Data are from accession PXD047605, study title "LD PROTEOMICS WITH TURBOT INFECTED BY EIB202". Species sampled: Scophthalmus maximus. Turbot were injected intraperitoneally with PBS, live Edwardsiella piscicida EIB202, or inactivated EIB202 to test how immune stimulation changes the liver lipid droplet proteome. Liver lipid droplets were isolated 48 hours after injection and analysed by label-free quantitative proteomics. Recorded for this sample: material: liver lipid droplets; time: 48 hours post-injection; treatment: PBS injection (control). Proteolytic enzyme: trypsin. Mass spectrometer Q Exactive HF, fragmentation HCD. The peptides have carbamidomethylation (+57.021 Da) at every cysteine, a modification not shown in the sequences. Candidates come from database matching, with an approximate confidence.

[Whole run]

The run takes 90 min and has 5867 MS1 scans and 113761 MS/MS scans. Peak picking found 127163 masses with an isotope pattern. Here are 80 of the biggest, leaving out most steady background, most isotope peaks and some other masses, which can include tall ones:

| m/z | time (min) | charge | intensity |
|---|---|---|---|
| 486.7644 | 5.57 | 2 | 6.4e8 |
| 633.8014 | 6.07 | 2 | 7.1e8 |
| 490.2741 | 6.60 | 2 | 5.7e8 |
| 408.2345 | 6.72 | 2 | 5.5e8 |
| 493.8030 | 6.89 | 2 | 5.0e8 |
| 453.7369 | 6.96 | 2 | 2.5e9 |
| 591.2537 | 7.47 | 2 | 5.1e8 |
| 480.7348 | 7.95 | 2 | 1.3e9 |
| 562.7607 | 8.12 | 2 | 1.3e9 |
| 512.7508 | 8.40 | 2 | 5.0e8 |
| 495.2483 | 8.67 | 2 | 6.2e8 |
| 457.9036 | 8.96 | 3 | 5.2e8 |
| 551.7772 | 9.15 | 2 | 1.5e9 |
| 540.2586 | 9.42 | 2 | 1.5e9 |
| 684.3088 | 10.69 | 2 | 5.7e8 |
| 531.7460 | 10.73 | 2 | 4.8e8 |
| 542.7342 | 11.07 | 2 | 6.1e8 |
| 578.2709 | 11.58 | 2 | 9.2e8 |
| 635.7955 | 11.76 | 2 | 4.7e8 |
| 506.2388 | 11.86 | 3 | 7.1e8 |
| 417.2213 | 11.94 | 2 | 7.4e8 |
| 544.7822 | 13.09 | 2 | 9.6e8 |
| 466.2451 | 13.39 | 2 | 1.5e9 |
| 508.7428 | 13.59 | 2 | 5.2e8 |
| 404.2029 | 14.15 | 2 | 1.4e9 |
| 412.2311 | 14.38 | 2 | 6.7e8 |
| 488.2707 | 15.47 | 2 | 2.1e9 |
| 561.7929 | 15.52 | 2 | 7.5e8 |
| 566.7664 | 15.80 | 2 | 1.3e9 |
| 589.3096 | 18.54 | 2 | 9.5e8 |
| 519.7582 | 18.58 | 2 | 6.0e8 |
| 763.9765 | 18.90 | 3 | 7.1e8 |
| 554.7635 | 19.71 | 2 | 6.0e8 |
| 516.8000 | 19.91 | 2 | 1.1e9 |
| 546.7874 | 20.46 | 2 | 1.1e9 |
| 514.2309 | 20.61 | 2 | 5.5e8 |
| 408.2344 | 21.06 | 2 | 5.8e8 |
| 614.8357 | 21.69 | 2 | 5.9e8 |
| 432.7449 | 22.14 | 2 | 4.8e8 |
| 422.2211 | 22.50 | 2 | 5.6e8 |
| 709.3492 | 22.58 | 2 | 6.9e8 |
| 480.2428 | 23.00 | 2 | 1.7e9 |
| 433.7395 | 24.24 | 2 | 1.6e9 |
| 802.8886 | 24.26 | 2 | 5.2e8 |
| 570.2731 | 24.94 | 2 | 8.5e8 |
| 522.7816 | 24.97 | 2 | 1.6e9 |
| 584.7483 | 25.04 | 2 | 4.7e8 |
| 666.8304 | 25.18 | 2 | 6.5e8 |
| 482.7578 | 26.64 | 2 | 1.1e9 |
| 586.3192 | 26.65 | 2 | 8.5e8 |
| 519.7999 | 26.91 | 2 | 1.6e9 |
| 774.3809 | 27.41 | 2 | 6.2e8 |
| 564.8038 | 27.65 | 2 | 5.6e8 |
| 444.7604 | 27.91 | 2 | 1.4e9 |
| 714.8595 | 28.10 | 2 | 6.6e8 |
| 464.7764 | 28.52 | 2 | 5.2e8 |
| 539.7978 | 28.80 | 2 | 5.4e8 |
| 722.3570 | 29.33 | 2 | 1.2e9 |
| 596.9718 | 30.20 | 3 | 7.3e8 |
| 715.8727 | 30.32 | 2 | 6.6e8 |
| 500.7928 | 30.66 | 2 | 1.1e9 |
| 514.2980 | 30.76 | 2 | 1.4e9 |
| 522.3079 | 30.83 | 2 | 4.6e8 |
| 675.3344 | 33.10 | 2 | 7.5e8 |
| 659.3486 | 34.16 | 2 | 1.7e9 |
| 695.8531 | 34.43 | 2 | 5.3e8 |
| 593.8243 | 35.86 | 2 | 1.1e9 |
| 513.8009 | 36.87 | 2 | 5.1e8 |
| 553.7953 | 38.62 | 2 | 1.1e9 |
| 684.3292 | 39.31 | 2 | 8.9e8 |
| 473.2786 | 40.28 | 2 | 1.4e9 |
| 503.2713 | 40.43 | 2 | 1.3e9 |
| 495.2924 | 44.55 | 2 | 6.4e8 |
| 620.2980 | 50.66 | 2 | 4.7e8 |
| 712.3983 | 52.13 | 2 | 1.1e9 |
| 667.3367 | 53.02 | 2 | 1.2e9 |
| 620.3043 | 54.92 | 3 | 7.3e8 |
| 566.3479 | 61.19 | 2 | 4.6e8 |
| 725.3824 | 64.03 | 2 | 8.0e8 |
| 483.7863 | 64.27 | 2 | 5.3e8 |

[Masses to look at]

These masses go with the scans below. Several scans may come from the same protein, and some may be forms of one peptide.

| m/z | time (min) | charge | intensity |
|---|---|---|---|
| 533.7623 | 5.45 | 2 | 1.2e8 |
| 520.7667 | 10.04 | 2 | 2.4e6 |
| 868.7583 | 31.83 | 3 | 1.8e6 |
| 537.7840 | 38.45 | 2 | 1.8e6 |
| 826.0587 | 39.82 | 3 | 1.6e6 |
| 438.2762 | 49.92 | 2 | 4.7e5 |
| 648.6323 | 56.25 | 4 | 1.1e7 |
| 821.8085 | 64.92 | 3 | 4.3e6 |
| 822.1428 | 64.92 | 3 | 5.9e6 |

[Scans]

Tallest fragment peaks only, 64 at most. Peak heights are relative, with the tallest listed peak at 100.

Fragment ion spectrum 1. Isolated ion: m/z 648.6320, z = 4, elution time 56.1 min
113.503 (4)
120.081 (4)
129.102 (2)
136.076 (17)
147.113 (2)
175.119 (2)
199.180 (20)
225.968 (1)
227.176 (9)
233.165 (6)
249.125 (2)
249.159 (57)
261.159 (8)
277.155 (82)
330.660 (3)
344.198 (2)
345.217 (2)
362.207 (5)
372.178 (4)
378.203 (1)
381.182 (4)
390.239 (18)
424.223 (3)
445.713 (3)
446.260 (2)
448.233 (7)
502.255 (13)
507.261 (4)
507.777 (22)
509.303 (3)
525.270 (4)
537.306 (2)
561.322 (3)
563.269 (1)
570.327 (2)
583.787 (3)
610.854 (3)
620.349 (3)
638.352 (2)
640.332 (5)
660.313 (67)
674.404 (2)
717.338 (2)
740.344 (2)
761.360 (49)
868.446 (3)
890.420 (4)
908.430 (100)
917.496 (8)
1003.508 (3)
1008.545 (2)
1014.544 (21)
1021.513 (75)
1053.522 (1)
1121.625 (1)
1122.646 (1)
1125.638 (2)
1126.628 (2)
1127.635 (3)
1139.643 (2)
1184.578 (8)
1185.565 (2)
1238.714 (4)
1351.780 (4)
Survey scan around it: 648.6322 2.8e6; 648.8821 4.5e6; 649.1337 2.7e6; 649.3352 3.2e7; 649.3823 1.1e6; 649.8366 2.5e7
Candidate: LILDSGVVRPTLTVLPPSSEELKK - 0.90
Ions assigned: y1 +K (147.113); y8 (917.496); y9 +P (1014.544); y9^2 (507.777); y10 +L (1127.635); y21^2 (1126.628); b2 +LI (227.176); y1-18 (129.102); b13-18^2 (674.404); a2 (199.180)
Looks chimeric with: IYIFTPDLCR/2 at m/z 649.33, with y1 (175.119); b2 (277.155); b3 (390.239); y3 (448.233); b4 (537.306); b5 (638.352); y5 (660.313); y6 (761.360); y7 (908.430); y8 (1021.513); y9 (1184.578)

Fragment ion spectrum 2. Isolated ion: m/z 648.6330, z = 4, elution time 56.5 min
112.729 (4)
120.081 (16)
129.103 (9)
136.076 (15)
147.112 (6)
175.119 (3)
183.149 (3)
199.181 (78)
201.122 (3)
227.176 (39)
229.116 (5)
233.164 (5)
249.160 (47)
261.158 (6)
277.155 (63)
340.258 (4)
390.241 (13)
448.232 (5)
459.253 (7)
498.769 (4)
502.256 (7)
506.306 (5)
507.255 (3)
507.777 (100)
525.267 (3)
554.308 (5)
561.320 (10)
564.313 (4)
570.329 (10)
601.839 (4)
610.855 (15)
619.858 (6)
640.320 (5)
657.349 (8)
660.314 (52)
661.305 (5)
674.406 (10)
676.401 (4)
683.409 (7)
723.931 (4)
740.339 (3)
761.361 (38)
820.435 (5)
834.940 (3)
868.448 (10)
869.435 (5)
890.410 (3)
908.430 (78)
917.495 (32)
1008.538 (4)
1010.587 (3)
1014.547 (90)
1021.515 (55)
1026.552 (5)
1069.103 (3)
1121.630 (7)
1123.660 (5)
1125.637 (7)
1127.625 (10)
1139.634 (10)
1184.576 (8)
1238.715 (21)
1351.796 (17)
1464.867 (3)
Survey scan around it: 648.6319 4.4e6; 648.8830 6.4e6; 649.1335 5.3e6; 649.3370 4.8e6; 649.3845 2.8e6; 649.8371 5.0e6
The same precursor as scan 1 and at about the same time. Recurring here: that scan's b2, y1, y8, y9, y9^2 and y10.
Candidate: LILDSGVVRPTLTVLPPSSEELKK - 0.90
Ions assigned: y1 +K (147.112); y7 (820.435); y8 +P (917.495); y8^2 (459.253); y9 +P (1014.547); y9^2 (507.777); y10 +L (1127.625); y10^2 (564.313); y20^2 (1069.103); b2 +LI (227.176); b3 +L (340.258); b13^2 (683.409); b14 +V (1464.867); y1-18 (129.103); y9-18^2 (498.769); b13-18^2 (674.406); b14-18^2 (723.931); a2 (199.181)
Looks chimeric with: IYIFTPDLCR/2 at m/z 649.33, with y1 (175.119); b2 (277.155); b3 (390.241); y3 (448.232); y5 (660.314); y6 (761.361); y7 (908.430); y8 (1021.515); y9 (1184.576)

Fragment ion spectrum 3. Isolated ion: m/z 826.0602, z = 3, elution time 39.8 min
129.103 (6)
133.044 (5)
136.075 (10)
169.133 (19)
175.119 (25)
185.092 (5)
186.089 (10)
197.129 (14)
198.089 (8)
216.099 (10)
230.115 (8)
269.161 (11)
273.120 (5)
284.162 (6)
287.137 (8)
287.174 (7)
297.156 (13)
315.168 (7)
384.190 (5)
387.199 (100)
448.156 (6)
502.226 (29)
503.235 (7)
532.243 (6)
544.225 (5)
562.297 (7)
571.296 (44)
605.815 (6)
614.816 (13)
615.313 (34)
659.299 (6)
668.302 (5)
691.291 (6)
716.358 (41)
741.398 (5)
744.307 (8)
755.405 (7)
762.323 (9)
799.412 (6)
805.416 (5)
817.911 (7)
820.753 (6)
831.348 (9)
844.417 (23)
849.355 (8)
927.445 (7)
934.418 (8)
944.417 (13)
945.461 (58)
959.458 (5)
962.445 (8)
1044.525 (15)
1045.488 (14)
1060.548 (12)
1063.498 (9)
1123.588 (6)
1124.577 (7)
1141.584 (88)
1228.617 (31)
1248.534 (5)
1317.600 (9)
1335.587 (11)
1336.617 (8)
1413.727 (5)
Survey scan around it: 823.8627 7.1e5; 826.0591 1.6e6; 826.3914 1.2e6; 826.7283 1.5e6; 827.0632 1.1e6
Candidate: AGSVSCEASLTGQSPVTQTLDPDR - 0.99
Ions assigned: y1 +R (175.119); y3 +PD (387.199); y4 +D (502.226); y5 +L (615.313); y6 +T (716.358); y7 +Q (844.417); y8 +T (945.461); y9 +V (1044.525); y10 +P (1141.584); y10^2 (571.296); y11 +S (1228.617); y11^2 (614.816); b3 +AGS (216.099); b4 +V (315.168); b14 (1335.587); y2-17 (273.120); y8-18 (927.445); y10-18 (1123.588); y10-18^2 (562.297); y11-18^2 (605.815); y15-18^2 (805.416); b3-18 (198.089); b4-18 (297.156); b5-18 (384.190); b6-18 (544.225); b8-18 (744.307); b10-18 (944.417); a4 (287.174); int PV-28 (169.133); int SP (185.092); int GQ (186.089); int PV (197.129); int TQ (230.115); int SPV (284.162); int TGQ (287.137); immonium C(cam) (133.044)

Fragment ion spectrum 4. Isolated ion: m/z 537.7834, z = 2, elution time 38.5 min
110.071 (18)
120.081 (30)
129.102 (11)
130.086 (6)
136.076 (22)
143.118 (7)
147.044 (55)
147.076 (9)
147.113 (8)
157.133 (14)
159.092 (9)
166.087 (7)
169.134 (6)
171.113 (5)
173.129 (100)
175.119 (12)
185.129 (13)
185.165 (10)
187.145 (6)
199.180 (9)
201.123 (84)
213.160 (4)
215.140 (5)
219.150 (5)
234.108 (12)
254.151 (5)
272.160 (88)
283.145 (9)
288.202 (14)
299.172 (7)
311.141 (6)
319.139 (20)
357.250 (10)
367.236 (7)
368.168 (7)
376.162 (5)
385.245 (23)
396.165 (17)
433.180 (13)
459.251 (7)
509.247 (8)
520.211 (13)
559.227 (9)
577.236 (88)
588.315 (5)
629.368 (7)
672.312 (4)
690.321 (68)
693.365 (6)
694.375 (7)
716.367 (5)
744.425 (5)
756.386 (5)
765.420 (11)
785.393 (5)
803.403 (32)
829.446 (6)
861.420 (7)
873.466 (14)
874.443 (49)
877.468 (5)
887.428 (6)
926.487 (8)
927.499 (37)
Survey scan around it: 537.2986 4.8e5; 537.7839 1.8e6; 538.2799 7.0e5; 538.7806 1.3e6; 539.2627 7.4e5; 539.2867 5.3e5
Candidate: SLALLGSGGHY - 0.99
Ions assigned: y2 +HY (319.139); y3 +G (376.162); y4 +G (433.180); y5 +S (520.211); y6 +G (577.236); y7 +L (690.321); y8 +L (803.403); y9 +A (874.443); b2 +SL (201.123); b3 +A (272.160); b4 +L (385.245); y6-18 (559.227); y7-18 (672.312); y8-18 (785.393); b3-18 (254.151); b4-18 (367.236); a2 (173.129); a4 (357.250); int LG-28 (143.118); int LA-28 (157.133); int LG (171.113); int LA (185.129); immonium H (110.071); immonium Y (136.076)

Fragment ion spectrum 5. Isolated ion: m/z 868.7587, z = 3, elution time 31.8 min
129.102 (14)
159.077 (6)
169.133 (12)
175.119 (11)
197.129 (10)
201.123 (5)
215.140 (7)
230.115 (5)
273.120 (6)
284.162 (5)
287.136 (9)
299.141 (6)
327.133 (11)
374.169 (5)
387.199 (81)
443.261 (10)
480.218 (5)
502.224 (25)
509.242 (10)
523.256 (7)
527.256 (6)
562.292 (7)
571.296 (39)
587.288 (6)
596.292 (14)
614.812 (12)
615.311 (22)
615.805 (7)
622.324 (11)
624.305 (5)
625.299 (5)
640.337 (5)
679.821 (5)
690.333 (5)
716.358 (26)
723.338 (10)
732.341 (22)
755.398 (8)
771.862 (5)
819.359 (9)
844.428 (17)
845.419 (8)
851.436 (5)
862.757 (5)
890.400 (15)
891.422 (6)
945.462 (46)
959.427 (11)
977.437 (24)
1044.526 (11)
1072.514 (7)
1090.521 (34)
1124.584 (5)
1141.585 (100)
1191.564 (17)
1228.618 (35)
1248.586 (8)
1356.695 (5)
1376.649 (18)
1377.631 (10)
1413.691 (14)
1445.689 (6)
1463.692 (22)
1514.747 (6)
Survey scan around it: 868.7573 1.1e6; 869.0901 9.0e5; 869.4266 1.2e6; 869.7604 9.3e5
Compared with scan 3, this peptide measures about 128.10 Da heavier. The peaks in common include scan 3's y6, y7, y8, y9, y10, y10^2, y11 and y11^2. Moved by the same mass: that scan's b4 to 443.261 (b5 here), b14 to 1463.692 (b15 here).
Candidate: KAGSVSCEASLTGQSPVTQTLDPDR - 0.99
Ions assigned: y1 +R (175.119); y3 +PD (387.199); y4 +D (502.224); y5 +L (615.311); y6 +T (716.358); y7 +Q (844.428); y8 +T (945.462); y9 +V (1044.526); y10 +P (1141.585); y10^2 (571.296); y11 +S (1228.618); y11^2 (614.812); y13 +GQ (1413.691); y14 +T (1514.747); b5 (443.261); b7 +SC (690.333); b8 +E (819.359); b9 +A (890.400); b10 +S (977.437); b11 +L (1090.521); b12 +T (1191.564); b12^2 (596.292); b13 +G (1248.586); b14 +Q (1376.649); b15 +S (1463.692); b15^2 (732.341); y2-17 (273.120); y10-18^2 (562.292); b10-18 (959.427); b10-18^2 (480.218); b11-18 (1072.514); b12-18^2 (587.288); b14-18^2 (679.821); b15-18^2 (723.338); b16-18^2 (771.862); precursor-18^3 (862.757); int AS (159.077); int PV-28 (169.133); int PV (197.129); int SL (201.123); int LT (215.140); int TQ (230.115); int SPV (284.162); int TGQ (287.136); int TGQS (374.169)

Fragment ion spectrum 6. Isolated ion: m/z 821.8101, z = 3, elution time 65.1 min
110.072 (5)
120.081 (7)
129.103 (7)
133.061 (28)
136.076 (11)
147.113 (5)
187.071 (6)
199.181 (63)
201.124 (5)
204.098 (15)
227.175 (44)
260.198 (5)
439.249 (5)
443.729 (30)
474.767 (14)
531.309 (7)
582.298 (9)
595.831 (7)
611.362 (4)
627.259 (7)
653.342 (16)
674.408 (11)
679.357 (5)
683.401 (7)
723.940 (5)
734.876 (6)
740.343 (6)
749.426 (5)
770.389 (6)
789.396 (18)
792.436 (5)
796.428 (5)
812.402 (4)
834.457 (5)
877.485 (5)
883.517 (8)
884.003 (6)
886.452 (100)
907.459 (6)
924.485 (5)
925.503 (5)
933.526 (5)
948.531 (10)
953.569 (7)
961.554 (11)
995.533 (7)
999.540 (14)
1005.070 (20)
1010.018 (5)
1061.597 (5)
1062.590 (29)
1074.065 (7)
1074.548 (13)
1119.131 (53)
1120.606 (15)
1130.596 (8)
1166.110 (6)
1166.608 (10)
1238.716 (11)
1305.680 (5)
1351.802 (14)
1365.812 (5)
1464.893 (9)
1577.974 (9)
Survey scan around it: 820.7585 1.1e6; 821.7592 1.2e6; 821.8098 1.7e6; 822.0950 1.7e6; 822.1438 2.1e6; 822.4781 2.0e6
Relative to scan 1, this peptide measures about 128.09 Da lighter. The peaks in common include that scan's b2 and y1. Shifted by that mass, divided by the ion's charge: scan 1's y8 to 789.396 (y7 here), y9 to 886.452 (y8 here), y9^2 to 443.729 (y8^2 here), y10 to 999.540 (y9 here), y21^2 to 1062.590 (y20^2 here).
Candidate: LILDSGVVRPTLTVLPPSSEELK - 0.99
Ions assigned: y1 +K (147.113); y2 +L (260.198); y7 (789.396); y8 +P (886.452); y8^2 (443.729); y9 +L (999.540); y16^2 (883.517); y18^2 +GV (961.554); y19^2 +S (1005.070); y20^2 +D (1062.590); y21^2 +L (1119.131); b2 +LI (227.175); b9 (953.569); b13 (1365.812); b13^2 (683.401); b14 +V (1464.893); b15 +L (1577.974); y1-18 (129.103); b13-18^2 (674.408); b14-18^2 (723.940); a2 (199.181); int TV (201.124); int PPSSEE (627.259)

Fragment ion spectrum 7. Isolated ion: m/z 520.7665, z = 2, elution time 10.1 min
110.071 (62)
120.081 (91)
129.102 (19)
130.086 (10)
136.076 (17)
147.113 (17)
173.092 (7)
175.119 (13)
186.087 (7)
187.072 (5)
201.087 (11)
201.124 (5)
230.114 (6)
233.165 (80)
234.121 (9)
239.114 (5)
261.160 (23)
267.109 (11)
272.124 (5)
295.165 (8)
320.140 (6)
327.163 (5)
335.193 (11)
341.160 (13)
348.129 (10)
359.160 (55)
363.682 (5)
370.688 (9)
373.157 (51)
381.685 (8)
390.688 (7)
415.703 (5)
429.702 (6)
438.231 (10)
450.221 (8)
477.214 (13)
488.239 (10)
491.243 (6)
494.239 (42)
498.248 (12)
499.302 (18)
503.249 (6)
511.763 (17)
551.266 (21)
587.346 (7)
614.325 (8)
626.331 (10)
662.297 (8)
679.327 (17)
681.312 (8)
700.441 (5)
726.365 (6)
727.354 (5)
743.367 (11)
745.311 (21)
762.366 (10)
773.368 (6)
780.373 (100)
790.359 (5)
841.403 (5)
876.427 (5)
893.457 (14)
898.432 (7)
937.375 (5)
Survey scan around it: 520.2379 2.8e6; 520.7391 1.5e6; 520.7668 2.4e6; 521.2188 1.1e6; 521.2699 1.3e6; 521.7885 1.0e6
Candidate: FLTQTDTSK - 0.99
Ions assigned: y1 +K (147.113); y3 +TS (335.193); y4 +D (450.221); y5 +T (551.266); y6 +Q (679.327); y7 +T (780.373); y7^2 (390.688); y8 +L (893.457); b2 +FL (261.160); y1-18 (129.102); y1-17 (130.086); y6-17 (662.297); y7-18 (762.366); y7-18^2 (381.685); y8-18^2 (438.231); b7-17 (790.359); a2 (233.165); precursor-18^2 (511.763); int TQ (230.114); immonium F (120.081)

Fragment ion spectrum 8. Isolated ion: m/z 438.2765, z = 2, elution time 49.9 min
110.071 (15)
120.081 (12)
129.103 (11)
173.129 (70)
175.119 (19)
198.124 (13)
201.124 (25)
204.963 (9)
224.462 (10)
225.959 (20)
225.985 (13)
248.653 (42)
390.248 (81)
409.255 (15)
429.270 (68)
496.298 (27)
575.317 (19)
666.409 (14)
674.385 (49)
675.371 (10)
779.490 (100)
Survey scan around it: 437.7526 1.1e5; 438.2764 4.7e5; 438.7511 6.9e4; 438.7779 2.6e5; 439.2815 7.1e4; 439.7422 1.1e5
Candidate: no peptide assigned

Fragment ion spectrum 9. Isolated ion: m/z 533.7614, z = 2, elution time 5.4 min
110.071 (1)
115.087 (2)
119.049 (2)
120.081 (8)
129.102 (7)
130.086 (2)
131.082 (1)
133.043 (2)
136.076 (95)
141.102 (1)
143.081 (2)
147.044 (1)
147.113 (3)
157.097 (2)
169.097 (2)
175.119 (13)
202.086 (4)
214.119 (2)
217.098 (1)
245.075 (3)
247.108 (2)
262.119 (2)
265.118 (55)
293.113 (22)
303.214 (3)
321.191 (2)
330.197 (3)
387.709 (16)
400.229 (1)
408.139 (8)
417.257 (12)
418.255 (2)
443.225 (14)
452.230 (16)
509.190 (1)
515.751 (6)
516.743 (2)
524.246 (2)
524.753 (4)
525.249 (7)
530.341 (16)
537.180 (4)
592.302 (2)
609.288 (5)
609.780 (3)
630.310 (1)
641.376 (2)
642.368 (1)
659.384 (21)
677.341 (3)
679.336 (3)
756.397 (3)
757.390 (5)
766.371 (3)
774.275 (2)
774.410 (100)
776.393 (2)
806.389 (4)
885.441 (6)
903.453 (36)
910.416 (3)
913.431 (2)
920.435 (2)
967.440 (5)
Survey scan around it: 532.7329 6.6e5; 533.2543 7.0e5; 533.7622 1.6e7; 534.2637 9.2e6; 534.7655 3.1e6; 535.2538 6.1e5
Candidate: YEDEINKR - 0.90
Ions assigned: y1 +R (175.119); y2 +K (303.214); y3 +N (417.257); y4 +I (530.341); y5 +E (659.384); y5^2 (330.197); y6 +D (774.410); y6^2 (387.709); y7 +E (903.453); y7^2 (452.230); b2 +YE (293.113); b3 +D (408.139); b4 +E (537.180); y3-17 (400.229); y5-18 (641.376); y5-18^2 (321.191); y6-18 (756.397); y6-17 (757.390); y7-18 (885.441); y7-18^2 (443.225); a2 (265.118); a4 (509.190); precursor-18^2 (524.753); precursor-17^2 (525.249); int ED (245.075); immonium Y (136.076)

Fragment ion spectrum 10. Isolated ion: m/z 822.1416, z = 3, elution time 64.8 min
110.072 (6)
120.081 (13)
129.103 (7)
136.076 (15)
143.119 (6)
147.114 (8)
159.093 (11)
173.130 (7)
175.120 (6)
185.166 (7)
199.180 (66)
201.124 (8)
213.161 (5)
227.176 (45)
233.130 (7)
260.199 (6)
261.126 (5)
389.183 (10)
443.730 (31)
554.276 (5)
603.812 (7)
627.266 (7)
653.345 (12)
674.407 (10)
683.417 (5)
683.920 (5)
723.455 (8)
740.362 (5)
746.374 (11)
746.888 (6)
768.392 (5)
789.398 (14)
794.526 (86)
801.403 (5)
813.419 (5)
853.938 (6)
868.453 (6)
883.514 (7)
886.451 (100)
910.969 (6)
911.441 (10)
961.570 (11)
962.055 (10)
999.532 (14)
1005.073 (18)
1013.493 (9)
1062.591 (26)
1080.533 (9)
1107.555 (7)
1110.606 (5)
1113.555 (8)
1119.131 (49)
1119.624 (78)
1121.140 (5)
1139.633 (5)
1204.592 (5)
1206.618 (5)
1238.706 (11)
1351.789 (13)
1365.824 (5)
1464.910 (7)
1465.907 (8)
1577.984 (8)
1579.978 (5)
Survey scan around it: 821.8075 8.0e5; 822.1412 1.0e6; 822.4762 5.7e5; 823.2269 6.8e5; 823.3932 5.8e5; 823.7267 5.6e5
Candidate: LILDSGVVRPTLTVLPPSSEELK at M+1 - 0.99
Ions assigned: y1 +K (147.114); y2 +L (260.199); y7 (789.398); y8 +P (886.451); y8^2 (443.730); y9 +L (999.532); y16^2 (883.514); y18^2 +GV (961.570); y19^2 +S (1005.073); y20^2 +D (1062.591); y21^2 +L (1119.131); b2 +LI (227.176); b13 (1365.824); b13^2 (683.417); b14 +V (1464.910); b15 +L (1577.984); y1-18 (129.103); y8-18 (868.453); y21-17^2 (1110.606); b13-18^2 (674.407); a2 (199.180); int TV-28 (173.130); int VL-28 (185.166); int TV (201.124); int VL (213.161); int PPSSEE (627.266); b13^2+i (683.920); y21^2+i (1119.624); b14+i (1465.907)

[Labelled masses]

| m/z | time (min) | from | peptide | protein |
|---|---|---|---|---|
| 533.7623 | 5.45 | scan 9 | YEDEINKR | Keratin 8 (A0A8D2ZVV4) (or a close relative) |
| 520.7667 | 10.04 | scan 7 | FLTQTDTSK | Ig-like domain-containing protein (A0A8D3DKV1) |
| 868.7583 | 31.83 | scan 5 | KAGSVSCEASLTGQSPVTQTLDPDR | Ig-like domain-containing protein (A0A8D3DKV1) |
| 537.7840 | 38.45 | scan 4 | SLALLGSGGHY | Ig-like domain-containing protein (A0A8D3DKV1) |
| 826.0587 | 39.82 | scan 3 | AGSVSCEASLTGQSPVTQTLDPDR | Ig-like domain-containing protein (A0A8D3DKV1) |
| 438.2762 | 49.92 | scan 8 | unknown | - |
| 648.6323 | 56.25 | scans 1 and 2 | LILDSGVVRPTLTVLPPSSEELKK | Ig-like domain-containing protein (A0A8D3DKV1) |
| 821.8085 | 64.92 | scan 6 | LILDSGVVRPTLTVLPPSSEELK | Ig-like domain-containing protein (A0A8D3DKV1) |
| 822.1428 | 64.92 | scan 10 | LILDSGVVRPTLTVLPPSSEELK at M+1 | Ig-like domain-containing protein (A0A8D3DKV1) |

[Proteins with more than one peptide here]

- Scans 1, 2, 3, 4, 5, 6, 7 and 10: 6 peptides of Ig-like domain-containing protein (A0A8D3DKV1). These scans cover residues 55-63, 157-180, 215-225 and 240-264 of its 267 residues.